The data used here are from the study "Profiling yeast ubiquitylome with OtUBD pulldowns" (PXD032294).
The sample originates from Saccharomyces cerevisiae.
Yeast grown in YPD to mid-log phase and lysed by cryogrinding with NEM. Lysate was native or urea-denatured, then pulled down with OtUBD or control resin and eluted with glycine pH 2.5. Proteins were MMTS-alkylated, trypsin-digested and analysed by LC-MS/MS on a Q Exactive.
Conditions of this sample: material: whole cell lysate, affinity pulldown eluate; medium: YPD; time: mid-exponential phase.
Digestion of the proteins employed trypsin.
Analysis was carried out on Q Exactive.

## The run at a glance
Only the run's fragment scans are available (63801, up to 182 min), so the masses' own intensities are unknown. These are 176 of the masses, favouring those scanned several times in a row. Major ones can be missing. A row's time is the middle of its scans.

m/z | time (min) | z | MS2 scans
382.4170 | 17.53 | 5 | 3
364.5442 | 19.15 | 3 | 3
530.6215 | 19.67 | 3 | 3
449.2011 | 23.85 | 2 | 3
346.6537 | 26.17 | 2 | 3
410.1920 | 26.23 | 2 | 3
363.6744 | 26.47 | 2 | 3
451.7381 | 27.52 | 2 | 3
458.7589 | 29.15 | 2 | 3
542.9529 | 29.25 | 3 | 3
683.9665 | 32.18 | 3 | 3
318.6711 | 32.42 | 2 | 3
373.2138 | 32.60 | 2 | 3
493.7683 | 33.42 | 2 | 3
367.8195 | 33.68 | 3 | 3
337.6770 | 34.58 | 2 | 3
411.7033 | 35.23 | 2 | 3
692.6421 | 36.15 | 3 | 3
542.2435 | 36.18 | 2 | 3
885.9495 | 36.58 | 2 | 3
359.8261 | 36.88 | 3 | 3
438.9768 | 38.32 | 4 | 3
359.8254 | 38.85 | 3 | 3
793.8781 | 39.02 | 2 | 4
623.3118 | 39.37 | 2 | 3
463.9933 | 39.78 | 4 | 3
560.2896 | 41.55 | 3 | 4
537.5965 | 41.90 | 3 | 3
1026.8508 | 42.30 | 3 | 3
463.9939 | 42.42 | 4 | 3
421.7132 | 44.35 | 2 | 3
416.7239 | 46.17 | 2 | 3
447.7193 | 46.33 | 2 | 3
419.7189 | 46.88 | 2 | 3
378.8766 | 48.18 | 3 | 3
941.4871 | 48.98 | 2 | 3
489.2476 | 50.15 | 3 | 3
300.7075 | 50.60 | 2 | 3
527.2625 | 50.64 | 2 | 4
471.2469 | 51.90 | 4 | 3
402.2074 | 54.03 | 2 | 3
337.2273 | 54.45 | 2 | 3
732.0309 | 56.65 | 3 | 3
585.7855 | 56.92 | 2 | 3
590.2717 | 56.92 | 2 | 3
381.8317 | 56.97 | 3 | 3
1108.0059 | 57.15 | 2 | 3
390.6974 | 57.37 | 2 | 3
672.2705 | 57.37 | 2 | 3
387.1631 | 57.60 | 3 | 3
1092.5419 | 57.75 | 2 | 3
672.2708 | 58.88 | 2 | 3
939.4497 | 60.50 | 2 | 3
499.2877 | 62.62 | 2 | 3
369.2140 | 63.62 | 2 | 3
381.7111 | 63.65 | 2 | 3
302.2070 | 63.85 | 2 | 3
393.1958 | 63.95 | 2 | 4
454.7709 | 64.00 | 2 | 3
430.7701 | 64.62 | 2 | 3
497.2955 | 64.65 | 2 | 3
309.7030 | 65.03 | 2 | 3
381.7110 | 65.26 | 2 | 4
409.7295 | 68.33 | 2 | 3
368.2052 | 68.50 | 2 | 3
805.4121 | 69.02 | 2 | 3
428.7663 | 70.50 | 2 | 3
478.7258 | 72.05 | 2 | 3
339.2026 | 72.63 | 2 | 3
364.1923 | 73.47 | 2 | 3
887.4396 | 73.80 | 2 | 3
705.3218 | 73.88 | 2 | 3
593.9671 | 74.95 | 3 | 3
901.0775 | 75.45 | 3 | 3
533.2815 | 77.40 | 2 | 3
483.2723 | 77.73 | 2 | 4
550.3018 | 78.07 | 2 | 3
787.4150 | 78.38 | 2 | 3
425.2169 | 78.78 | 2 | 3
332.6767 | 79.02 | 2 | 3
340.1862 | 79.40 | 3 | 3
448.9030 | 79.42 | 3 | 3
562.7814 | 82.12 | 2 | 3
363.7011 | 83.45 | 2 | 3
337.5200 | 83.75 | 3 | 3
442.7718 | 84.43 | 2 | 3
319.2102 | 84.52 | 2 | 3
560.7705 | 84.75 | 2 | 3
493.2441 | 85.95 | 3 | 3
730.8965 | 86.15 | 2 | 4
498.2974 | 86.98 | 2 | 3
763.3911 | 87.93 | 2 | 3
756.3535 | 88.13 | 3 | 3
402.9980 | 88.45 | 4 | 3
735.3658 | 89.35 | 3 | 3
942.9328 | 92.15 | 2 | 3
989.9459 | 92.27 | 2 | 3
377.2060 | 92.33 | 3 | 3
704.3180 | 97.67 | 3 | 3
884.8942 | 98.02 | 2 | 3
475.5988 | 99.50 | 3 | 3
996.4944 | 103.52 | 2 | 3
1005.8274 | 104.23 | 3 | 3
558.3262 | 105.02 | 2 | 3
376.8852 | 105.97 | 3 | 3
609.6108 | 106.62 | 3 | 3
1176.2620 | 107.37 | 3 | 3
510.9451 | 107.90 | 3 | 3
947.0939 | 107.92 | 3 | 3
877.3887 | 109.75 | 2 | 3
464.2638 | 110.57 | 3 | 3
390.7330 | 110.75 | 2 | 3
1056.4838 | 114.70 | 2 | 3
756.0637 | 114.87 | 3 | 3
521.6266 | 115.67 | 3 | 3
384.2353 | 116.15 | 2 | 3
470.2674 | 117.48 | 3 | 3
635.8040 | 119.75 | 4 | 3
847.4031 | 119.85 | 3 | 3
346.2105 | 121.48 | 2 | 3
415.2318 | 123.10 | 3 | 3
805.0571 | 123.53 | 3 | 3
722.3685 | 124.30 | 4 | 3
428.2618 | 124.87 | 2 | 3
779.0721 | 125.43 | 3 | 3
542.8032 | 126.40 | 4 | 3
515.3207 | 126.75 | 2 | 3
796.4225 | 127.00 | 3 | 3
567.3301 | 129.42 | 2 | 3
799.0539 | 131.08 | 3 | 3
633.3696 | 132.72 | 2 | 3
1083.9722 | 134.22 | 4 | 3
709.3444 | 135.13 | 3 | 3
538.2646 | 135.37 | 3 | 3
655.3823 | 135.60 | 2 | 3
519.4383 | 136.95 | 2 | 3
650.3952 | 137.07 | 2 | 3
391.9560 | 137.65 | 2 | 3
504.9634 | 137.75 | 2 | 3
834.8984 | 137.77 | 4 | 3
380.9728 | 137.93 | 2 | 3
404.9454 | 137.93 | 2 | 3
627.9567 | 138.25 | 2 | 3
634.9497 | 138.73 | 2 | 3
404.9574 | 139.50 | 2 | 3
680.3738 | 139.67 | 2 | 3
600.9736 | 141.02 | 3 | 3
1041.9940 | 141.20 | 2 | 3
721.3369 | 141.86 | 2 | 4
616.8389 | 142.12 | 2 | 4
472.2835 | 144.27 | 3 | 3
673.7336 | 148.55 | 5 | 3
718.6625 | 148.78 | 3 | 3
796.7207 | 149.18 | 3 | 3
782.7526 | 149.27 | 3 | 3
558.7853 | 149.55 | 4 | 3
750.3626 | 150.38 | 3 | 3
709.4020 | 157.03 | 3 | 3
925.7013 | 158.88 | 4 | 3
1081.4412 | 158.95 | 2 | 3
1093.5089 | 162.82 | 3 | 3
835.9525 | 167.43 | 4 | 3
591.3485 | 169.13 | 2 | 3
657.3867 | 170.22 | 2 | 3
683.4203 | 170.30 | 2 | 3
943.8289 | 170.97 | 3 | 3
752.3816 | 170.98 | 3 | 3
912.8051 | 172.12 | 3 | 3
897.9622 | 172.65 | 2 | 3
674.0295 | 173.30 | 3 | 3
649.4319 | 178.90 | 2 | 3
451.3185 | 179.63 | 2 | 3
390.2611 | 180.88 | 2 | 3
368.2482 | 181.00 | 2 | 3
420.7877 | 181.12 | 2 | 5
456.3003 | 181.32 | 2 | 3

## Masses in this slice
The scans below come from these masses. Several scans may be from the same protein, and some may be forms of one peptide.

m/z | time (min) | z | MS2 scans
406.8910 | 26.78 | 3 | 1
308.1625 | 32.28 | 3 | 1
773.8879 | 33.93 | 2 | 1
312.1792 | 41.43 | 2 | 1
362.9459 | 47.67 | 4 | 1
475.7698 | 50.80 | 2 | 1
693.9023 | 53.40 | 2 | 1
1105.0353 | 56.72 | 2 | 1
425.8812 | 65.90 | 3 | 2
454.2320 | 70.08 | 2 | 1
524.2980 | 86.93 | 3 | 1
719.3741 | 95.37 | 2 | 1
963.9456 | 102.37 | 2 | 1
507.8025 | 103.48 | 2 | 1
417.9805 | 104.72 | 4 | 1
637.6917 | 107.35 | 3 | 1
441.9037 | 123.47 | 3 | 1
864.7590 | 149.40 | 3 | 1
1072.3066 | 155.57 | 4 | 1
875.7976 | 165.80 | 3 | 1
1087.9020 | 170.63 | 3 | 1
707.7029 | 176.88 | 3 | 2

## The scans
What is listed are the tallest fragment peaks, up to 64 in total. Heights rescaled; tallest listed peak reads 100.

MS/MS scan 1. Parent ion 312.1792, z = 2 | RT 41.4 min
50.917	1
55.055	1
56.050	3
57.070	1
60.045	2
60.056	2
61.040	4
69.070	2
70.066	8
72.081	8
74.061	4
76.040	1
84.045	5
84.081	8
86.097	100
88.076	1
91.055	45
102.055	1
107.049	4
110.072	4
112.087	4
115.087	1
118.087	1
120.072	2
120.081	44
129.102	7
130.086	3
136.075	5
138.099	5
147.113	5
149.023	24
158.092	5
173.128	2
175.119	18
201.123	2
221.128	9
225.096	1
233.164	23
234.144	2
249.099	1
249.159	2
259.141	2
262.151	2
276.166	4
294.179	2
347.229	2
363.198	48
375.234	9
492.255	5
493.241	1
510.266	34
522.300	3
Peptide: no confident match

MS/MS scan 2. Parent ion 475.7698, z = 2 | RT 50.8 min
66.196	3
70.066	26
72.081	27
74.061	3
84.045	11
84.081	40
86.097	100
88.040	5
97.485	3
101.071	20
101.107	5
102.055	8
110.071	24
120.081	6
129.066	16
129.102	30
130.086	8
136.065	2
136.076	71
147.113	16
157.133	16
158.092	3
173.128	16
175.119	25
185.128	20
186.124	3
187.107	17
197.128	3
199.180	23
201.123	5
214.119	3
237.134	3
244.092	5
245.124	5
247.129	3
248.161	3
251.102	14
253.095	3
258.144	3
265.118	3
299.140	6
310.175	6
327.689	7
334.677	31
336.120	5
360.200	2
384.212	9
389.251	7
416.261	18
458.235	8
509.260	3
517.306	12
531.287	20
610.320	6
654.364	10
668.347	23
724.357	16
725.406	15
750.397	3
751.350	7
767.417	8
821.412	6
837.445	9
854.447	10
Peptide: ILNYQATK
ID confidence: confident
Source protein: Exocyst complex component SEC5 (SEC5, P89102)
What each peak is: 147.11 [y1]; 248.16 [y2]; 610.32 [y5]; 724.36 [y6]; 837.45 [y7]; 129.10 [y1-H2O]; 130.09 [y1-NH3]; 199.18 [a2]; 74.06 [T immonium]; 84.05 [Q-NH3 immonium]; 84.08 [K-NH3 immonium]; 86.10 [L/I immonium]; 101.07 [Q immonium]; 101.11 [K immonium]; 136.08 [Y immonium]

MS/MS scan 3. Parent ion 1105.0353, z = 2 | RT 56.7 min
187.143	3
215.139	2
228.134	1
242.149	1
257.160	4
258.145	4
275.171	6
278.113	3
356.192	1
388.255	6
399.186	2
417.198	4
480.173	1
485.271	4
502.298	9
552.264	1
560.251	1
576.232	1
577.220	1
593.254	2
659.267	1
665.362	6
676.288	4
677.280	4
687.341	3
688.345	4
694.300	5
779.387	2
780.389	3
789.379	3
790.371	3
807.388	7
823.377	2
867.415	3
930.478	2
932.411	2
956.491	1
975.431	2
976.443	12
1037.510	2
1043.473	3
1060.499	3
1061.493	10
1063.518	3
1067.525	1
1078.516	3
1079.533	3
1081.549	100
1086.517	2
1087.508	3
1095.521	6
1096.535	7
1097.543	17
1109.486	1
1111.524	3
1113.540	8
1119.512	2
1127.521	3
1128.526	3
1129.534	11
Peptide: no reliable match

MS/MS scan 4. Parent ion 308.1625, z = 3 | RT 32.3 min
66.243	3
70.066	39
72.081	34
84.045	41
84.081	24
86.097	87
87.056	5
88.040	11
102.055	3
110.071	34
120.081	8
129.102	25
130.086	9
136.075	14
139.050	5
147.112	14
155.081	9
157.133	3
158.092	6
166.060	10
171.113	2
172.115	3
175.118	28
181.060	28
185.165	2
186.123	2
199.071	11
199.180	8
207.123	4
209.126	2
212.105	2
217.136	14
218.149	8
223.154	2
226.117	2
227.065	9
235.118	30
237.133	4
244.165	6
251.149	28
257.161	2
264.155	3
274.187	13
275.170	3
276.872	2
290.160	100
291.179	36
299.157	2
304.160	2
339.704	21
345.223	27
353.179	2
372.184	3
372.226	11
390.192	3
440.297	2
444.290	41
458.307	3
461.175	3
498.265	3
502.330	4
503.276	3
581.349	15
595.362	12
Peptide: EDPHVAVR
ID confidence: confident
Source protein: Deoxyhypusine hydroxylase (LIA1, P47120)
What each peak is: 175.12 [y1]; 274.19 [y2]; 345.22 [y3]; 444.29 [y4]; 581.35 [y5]; 291.18 [y5^2]; 339.70 [y6^2]; 158.09 [y1-NH3]; 257.16 [y2-NH3]; 227.07 [b2-H2O]; 461.18 [b4-H2O]; 102.06 [a1]; 70.07 [P immonium]; 72.08 [V immonium]; 84.05 [E-H2O immonium]; 88.04 [D immonium]; 110.07 [H immonium]

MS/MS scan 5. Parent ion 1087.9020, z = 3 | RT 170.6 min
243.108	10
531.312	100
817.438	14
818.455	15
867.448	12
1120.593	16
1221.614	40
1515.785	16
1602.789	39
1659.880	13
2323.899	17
Peptide: LKGEEFITSVSQNLISFFTSSQSSLPSSLK
ID confidence: possible
Source protein: Exocyst complex component SEC5 (SEC5, P89102), if the peptide is right
What each peak is: 531.31 [y5]; 818.46 [y8]; 1120.59 [y11]; 1221.61 [y12]; 1515.79 [y14]; 1602.79 [y15]; 817.44 [b7]; 1659.88 [b15]; 243.11 [int(QN)]

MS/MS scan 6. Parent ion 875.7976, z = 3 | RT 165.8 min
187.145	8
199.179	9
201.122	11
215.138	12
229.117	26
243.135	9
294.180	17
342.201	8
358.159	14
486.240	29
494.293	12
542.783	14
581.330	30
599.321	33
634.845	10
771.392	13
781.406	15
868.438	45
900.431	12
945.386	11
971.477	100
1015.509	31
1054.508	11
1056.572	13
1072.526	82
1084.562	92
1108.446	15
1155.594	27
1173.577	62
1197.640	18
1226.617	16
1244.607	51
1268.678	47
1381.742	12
Peptide: LRDIGTDEAILALATGFSAESSLFK
ID confidence: confident
Source protein: Deoxyhypusine hydroxylase (LIA1, P47120)
What each peak is: 294.18 [y2]; 494.29 [y4]; 581.33 [y5]; 781.41 [y7]; 868.44 [y8]; 1015.51 [y9]; 1072.53 [y10]; 1173.58 [y11]; 1244.61 [y12]; 771.39 [b7]; 900.43 [b8]; 971.48 [b9]; 486.24 [b9^2]; 1084.56 [b10]; 542.78 [b10^2]; 1197.64 [b11]; 599.32 [b11^2]; 1268.68 [b12]; 634.85 [b12^2]; 1381.74 [b13]; 1054.51 [y10-H2O]; 1226.62 [y12-H2O]; 201.12 [int(SL)]; 229.12 [int(DI)]

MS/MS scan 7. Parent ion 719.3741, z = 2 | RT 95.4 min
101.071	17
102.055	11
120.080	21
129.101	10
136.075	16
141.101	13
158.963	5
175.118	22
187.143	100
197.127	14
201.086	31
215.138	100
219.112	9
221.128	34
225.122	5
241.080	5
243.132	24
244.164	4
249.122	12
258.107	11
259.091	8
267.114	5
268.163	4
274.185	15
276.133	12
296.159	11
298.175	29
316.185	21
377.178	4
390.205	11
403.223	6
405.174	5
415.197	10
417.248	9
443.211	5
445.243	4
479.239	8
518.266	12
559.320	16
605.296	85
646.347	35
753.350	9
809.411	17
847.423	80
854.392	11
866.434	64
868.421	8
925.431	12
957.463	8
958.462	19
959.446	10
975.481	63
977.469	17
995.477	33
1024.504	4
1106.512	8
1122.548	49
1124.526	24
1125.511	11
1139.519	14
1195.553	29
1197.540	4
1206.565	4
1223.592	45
Peptide: TLTFQEISQNTR
ID confidence: probable
Source protein: Kynurenine formamidase (BNA7, Q04066)
What each peak is: 175.12 [y1]; 390.21 [y3]; 518.27 [y4]; 605.30 [y5]; 847.42 [y7]; 975.48 [y8]; 1122.55 [y9]; 1223.59 [y10]; 215.14 [b2]; 316.19 [b3]; 957.46 [y8-H2O]; 958.46 [y8-NH3]; 479.24 [y8-H2O^2]; 1206.57 [y10-NH3]; 197.13 [b2-H2O]; 298.18 [b3-H2O]; 445.24 [b4-H2O]; 187.14 [a2]; 221.13 [int(TF-CO)]; 225.12 [int(EI-H2O)]; 243.13 [int(EI)]; 249.12 [int(TF)]; 258.11 [int(QE)]; 276.13 [int(FQ)]; 377.18 [int(TFQ)]; 405.17 [int(FQE)]; 101.07 [Q immonium]; 102.06 [E immonium]; 120.08 [F immonium]

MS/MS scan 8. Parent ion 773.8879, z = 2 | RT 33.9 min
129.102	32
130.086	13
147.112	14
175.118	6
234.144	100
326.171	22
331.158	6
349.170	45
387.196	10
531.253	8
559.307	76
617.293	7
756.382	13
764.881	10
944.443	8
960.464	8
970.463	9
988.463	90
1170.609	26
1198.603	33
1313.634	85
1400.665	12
Peptide: TERPQSSTTPIDSK
ID confidence: probable
Source protein: Serine/threonine-protein phosphatase 2B catalytic subunit A2 (CMP2, P14747)
What each peak is: 147.11 [y1]; 234.14 [y2]; 349.17 [y3]; 559.31 [y5]; 387.20 [b3]; 988.46 [b9]; 1198.60 [b11]; 1313.63 [b12]; 1400.67 [b13]; 129.10 [y1-H2O]; 130.09 [y1-NH3]; 331.16 [y3-H2O]; 970.46 [b9-H2O]; 960.46 [a9]; 1170.61 [a11]; 764.88 [parent-H2O^2]; 326.17 [int(PID)]

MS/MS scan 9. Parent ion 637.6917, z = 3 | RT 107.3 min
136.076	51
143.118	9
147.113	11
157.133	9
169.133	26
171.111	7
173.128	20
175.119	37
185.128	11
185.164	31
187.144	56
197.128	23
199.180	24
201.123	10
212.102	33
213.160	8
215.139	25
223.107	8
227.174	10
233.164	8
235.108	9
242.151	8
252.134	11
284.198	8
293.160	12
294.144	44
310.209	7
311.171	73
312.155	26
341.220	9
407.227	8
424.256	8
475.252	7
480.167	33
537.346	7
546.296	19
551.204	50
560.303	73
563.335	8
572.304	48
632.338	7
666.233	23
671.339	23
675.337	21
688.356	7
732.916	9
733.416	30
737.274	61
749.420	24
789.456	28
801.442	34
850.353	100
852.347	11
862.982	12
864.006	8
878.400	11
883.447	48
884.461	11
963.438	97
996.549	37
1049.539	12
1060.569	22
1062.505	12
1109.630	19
Peptide: KNTEVPVDIIIQPSAASK selected as M+1
ID confidence: probable
Source protein: Cleavage factor two protein 2 (CFT2, Q12102)
What each peak is: 147.11 [y1]; 560.30 [y6]; 688.36 [y7]; 801.44 [y8]; 572.30 [b5]; 883.45 [b8]; 996.55 [b9]; 1109.63 [b10]; 671.34 [y7-NH3]

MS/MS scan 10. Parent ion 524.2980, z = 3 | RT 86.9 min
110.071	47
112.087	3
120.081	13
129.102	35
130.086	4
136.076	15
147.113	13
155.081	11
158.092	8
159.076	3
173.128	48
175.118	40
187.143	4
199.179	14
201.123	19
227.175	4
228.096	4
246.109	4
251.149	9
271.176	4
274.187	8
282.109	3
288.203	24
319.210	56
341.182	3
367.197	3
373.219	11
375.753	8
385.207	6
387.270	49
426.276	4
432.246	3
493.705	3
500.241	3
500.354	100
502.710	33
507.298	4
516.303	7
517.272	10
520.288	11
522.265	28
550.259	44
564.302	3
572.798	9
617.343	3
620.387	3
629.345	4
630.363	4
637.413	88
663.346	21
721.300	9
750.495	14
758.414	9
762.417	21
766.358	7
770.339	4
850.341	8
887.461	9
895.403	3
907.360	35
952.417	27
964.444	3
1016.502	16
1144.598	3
Peptide: SLILKEEQINEVR
ID confidence: confident
Source protein: Exocyst complex component SEC5 (SEC5, P89102)
What each peak is: 175.12 [y1]; 274.19 [y2]; 517.27 [y4]; 630.36 [y5]; 758.41 [y6]; 887.46 [y7]; 1016.50 [y8]; 1144.60 [y9]; 572.80 [y9^2]; 629.35 [y10^2]; 201.12 [b2]; 158.09 [y1-NH3]; 500.24 [y4-NH3]; 173.13 [a2]; 112.09 [R-NH3 immonium]

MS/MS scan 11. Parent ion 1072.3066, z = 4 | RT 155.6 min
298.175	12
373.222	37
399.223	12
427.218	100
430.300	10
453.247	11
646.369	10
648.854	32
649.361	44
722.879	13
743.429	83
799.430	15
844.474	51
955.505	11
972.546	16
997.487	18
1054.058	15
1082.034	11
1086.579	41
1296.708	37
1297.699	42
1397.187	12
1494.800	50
Peptide: SVPSIEPFKPLSSFNSFGQEIQNKEPTPLNQTPTDLIGK selected as M+1
ID confidence: possible
Source protein: Factor interacting with REF2 (FIR1, P40020), if the peptide is right
What each peak is: 430.30 [y4]; 646.37 [y6]; 743.43 [y7]; 844.47 [y8]; 972.55 [y9]; 1086.58 [y10]; 1296.71 [y12]; 648.85 [y12^2]; 1494.80 [y14]; 1054.06 [y19^2]; 955.51 [y9-NH3]; 298.18 [int(PSI)]; 373.22 [int(PFK)]; 399.22 [int(DLIG)]; 427.22 [int(PSIE)]; 453.25 [int(PLNQ)]; 649.36 [y12^2 isotope]

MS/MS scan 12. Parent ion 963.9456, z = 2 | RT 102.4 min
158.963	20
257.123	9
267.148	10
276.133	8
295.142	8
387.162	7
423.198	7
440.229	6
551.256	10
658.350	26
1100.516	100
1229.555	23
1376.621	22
Peptide: FFQQFEPSEEPTSPTR
ID confidence: probable
Source protein: Factor interacting with REF2 (FIR1, P40020)
What each peak is: 658.35 [y6]; 1100.52 [y10]; 1229.56 [y11]; 1376.62 [y12]; 295.14 [b2]; 423.20 [b3]; 551.26 [b4]; 267.15 [a2]; 257.12 [int(QQ)]; 276.13 [int(FQ)]

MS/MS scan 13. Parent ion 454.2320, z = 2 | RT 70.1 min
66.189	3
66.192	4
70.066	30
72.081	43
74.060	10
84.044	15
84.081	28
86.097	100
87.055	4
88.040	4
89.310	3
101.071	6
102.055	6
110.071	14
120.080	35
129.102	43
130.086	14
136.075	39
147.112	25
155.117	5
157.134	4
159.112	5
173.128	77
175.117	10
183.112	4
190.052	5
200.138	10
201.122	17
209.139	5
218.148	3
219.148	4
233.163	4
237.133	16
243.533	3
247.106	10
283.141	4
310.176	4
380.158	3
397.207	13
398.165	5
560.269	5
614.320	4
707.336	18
Peptide: TVFYSYK
ID confidence: confident
Source protein: E3 ubiquitin-protein ligase PEP5 (PEP5, P12868)
What each peak is: 147.11 [y1]; 310.18 [y2]; 397.21 [y3]; 560.27 [y4]; 707.34 [y5]; 201.12 [b2]; 129.10 [y1-H2O]; 130.09 [y1-NH3]; 183.11 [b2-H2O]; 74.06 [a1]; 173.13 [a2]; 72.08 [V immonium]; 84.08 [K-NH3 immonium]; 120.08 [F immonium]; 136.08 [Y immonium]

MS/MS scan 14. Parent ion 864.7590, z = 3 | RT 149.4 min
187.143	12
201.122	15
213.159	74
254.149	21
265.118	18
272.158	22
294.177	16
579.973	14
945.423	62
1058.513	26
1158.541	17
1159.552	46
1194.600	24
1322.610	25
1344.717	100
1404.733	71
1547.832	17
Peptide: FDQTVHSITQLYTLSENASYFK
ID confidence: possible
Source protein: Thiamine pyrophosphokinase (THI80, P35202), if the peptide is right
What each peak is: 294.18 [y2]; 945.42 [y8]; 1058.51 [y9]; 1159.55 [y10]; 1322.61 [y11]

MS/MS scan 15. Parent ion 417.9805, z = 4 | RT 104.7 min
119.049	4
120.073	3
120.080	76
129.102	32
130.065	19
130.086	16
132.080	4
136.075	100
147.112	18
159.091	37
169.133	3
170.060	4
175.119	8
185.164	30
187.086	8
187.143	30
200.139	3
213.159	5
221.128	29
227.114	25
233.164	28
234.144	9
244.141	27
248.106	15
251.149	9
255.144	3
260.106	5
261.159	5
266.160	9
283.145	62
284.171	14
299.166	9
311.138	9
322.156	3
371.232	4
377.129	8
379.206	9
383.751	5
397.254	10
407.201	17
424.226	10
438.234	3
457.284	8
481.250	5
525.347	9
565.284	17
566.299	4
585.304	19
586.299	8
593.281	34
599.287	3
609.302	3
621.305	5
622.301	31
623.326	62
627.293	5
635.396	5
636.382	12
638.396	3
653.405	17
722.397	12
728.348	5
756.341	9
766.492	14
Peptide: SRYWYFLQKLHK
ID confidence: confident
Source protein: Large ribosomal subunit protein eL20A (RPL20A, P0CX23)
What each peak is: 147.11 [y1]; 284.17 [y2]; 397.25 [y3]; 525.35 [y4]; 653.41 [y5]; 766.49 [y6]; 383.75 [y6^2]; 457.28 [y7^2]; 244.14 [b2]; 407.20 [b3]; 593.28 [b4]; 756.34 [b5]; 129.10 [y1-H2O]; 130.09 [y1-NH3]; 266.16 [y2-H2O]; 636.38 [y5-NH3]; 227.11 [b2-NH3]; 379.21 [a3]; 565.28 [a4]; 728.35 [a5]; 233.16 [int(FL-CO)]; 251.15 [int(LH)]; 261.16 [int(FL)]; 283.15 [int(YF-CO)]; 311.14 [int(YF)]; 120.08 [F immonium]; 136.08 [Y immonium]; 159.09 [W immonium]

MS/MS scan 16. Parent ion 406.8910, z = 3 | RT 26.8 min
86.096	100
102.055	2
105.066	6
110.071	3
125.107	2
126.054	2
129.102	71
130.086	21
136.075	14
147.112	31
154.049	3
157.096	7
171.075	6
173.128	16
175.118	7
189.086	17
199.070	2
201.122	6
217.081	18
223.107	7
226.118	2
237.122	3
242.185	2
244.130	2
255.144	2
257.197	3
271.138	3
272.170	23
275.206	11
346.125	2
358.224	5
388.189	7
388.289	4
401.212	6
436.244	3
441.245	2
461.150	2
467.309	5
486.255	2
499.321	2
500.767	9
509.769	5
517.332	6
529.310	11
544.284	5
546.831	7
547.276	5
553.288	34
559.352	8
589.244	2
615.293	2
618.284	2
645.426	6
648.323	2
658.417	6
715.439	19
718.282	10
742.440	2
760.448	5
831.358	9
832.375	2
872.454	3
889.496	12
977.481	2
Peptide: LSEEDKEIKK
ID confidence: confident
Source protein: Enhancer of translation termination 1 (ETT1, Q08421)
What each peak is: 147.11 [y1]; 275.21 [y2]; 388.29 [y3]; 517.33 [y4]; 645.43 [y5]; 760.45 [y6]; 889.50 [y7]; 509.77 [y8^2]; 553.29 [y9^2]; 201.12 [b2]; 129.10 [y1-H2O]; 130.09 [y1-NH3]; 257.20 [y2-H2O]; 499.32 [y4-H2O]; 742.44 [y6-H2O]; 436.24 [y7-H2O^2]; 500.77 [y8-H2O^2]; 544.28 [y9-H2O^2]; 173.13 [a2]; 401.21 [parent-NH3^3]; 189.09 [int(SE-CO)]; 199.07 [int(SE-H2O)]; 217.08 [int(SE)]; 242.19 [int(IK)]; 244.13 [int(DK)]; 346.13 [int(SEE)]; 461.15 [int(SEED)]; 486.26 [int(DKEI)]; 86.10 [L/I immonium]; 102.06 [E immonium]

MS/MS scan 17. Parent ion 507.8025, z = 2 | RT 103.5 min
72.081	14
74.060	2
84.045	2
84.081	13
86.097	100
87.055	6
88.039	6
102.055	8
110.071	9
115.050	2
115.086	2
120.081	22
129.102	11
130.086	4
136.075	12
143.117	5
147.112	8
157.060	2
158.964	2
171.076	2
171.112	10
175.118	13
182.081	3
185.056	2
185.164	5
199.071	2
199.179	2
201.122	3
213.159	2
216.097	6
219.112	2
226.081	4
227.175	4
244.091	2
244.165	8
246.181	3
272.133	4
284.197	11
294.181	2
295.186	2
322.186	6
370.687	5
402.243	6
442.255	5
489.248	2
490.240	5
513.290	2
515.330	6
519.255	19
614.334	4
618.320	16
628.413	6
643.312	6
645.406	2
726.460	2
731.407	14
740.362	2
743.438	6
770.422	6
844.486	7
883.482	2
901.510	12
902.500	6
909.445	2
Peptide: IGTDLINIR
ID confidence: confident
Source protein: Thiamine pyrophosphokinase (THI80, P35202)
What each peak is: 175.12 [y1]; 402.24 [y3]; 515.33 [y4]; 628.41 [y5]; 743.44 [y6]; 844.49 [y7]; 901.51 [y8]; 171.11 [b2]; 442.26 [y8-H2O^2]; 143.12 [a2]; 244.17 [a3]; 74.06 [T immonium]; 86.10 [L/I immonium]; 87.06 [N immonium]; 88.04 [D immonium]

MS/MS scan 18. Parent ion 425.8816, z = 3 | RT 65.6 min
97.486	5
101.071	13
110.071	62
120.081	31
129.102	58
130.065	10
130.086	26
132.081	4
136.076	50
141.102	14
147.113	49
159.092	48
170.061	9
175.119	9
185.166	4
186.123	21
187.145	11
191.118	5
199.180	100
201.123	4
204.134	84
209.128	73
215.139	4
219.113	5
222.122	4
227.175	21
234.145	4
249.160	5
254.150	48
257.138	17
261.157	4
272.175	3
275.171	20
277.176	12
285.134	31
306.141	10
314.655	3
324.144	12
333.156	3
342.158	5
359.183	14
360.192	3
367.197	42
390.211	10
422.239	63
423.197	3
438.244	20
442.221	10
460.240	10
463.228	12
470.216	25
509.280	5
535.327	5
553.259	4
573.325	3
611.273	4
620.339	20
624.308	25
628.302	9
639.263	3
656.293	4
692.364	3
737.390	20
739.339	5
Peptide: unidentified

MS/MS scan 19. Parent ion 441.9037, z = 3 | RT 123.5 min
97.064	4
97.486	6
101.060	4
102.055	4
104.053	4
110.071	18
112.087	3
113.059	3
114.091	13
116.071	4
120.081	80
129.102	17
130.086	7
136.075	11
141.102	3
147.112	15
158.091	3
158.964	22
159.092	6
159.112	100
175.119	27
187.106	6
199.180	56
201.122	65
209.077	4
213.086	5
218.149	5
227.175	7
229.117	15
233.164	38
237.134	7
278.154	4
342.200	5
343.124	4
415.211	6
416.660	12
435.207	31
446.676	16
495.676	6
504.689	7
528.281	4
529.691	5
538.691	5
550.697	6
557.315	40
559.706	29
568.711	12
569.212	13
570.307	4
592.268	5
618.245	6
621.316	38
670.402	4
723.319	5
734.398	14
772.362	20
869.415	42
Peptide: LIDIPDLEHMK
ID confidence: confident
Source protein: Factor interacting with REF2 (FIR1, P40020)
What each peak is: 147.11 [y1]; 278.15 [y2]; 415.21 [y3]; 772.36 [y6]; 869.42 [y7]; 435.21 [y7^2]; 227.18 [b2]; 342.20 [b3]; 129.10 [y1-H2O]; 130.09 [y1-NH3]; 199.18 [a2]; 592.27 [int(PDLEH)]; 102.06 [E immonium]; 104.05 [M immonium]; 110.07 [H immonium]

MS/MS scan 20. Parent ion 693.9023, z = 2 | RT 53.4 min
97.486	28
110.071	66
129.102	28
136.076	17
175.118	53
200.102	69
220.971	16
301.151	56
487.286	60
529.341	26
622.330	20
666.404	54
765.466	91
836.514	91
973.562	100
Peptide: AQTLHAVHGVVVR
ID confidence: confident
Source protein: Uncharacterized membrane protein YDR090C (YDR090C, Q03193)
What each peak is: 175.12 [y1]; 529.34 [y5]; 666.40 [y6]; 765.47 [y7]; 836.51 [y8]; 973.56 [y9]; 487.29 [y9^2]; 200.10 [b2]; 301.15 [b3]; 622.33 [b6]; 110.07 [H immonium]

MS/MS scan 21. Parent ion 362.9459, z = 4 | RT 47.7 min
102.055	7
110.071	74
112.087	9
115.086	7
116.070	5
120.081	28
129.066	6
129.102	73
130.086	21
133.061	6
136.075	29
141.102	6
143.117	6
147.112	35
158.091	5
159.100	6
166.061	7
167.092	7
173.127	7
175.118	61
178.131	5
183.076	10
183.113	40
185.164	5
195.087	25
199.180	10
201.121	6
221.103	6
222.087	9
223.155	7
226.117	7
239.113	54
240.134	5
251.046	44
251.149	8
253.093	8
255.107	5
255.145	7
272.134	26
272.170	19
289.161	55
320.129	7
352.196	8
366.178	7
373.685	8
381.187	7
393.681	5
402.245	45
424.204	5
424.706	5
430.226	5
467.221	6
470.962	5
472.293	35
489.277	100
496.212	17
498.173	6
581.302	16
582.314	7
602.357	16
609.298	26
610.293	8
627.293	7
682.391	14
Peptide: THLDKDHLSLNR
ID confidence: confident
Source protein: Exocyst complex component SEC10 (SEC10, Q06245)
What each peak is: 175.12 [y1]; 289.16 [y2]; 402.25 [y3]; 489.28 [y4]; 602.36 [y5]; 239.11 [b2]; 352.20 [b3]; 467.22 [b4]; 424.20 [b7^2]; 158.09 [y1-NH3]; 272.13 [y2-NH3]; 221.10 [b2-H2O]; 173.13 [int(LS-CO)]; 183.11 [int(LS-H2O)]; 201.12 [int(LS)]; 223.16 [int(HL-CO)]; 251.15 [int(HL)]; 253.09 [int(DH)]; 366.18 [int(HLD)]; 381.19 [int(KDH)]; 496.21 [int(DKDH)]; 110.07 [H immonium]; 112.09 [R-NH3 immonium]; 424.71 [b7^2 isotope]

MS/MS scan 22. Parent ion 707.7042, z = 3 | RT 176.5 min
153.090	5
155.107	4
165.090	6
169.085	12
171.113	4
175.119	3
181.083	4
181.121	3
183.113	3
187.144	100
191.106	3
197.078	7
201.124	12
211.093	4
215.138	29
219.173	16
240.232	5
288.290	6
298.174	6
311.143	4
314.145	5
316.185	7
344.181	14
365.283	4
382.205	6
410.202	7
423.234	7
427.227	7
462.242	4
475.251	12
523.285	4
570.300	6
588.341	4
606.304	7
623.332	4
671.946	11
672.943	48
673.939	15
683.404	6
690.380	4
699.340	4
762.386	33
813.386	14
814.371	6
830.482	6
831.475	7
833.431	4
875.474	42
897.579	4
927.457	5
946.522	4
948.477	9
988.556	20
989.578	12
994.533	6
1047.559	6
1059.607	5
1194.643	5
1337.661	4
Peptide: not identified

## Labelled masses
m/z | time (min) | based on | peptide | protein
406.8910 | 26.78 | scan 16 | LSEEDKEIKK | ETT1
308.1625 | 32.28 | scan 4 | EDPHVAVR | LIA1
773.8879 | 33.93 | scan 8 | TERPQSSTTPIDSK | CMP2
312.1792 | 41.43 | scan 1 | unknown | -
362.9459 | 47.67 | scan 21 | THLDKDHLSLNR | SEC10
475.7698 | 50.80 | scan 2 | ILNYQATK | SEC5
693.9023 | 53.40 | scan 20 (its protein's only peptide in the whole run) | AQTLHAVHGVVVR | YDR090C (rests on one peptide)
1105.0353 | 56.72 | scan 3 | unknown | -
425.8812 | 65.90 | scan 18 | unknown | -
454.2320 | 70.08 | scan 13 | TVFYSYK | PEP5
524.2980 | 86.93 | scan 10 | SLILKEEQINEVR | SEC5
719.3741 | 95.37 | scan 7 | TLTFQEISQNTR | BNA7
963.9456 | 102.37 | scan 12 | FFQQFEPSEEPTSPTR | FIR1
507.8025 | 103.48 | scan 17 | IGTDLINIR | THI80
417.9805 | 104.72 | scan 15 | SRYWYFLQKLHK | RPL20A
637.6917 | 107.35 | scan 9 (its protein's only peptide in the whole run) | KNTEVPVDIIIQPSAASK selected as M+1 | CFT2 (rests on one peptide)
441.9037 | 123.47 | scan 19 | LIDIPDLEHMK | FIR1
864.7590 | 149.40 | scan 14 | FDQTVHSITQLYTLSENASYFK (uncertain) | THI80, if the peptide is right
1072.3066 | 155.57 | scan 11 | SVPSIEPFKPLSSFNSFGQEIQNKEPTPLNQTPTDLIGK selected as M+1 (uncertain) | FIR1, if the peptide is right
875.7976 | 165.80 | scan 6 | LRDIGTDEAILALATGFSAESSLFK | LIA1
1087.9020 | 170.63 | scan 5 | LKGEEFITSVSQNLISFFTSSQSSLPSSLK (uncertain) | SEC5, if the peptide is right
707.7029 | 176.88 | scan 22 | unknown | -

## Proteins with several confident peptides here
- Scans 2 and 10: 2 peptides of Exocyst complex component SEC5 (SEC5, P89102). These scans cover residues 220-227 and 524-536 of its 971 residues. Scan 5 may belong here too.
- Scans 4 and 6: 2 peptides of Deoxyhypusine hydroxylase (LIA1, P47120). These scans cover residues 136-143 and 212-236 of its 325 residues.
- Scans 12 and 19: 2 peptides of Factor interacting with REF2 (FIR1, P40020). These scans cover residues 364-374 and 387-402 of its 876 residues. Scan 11 may belong here too.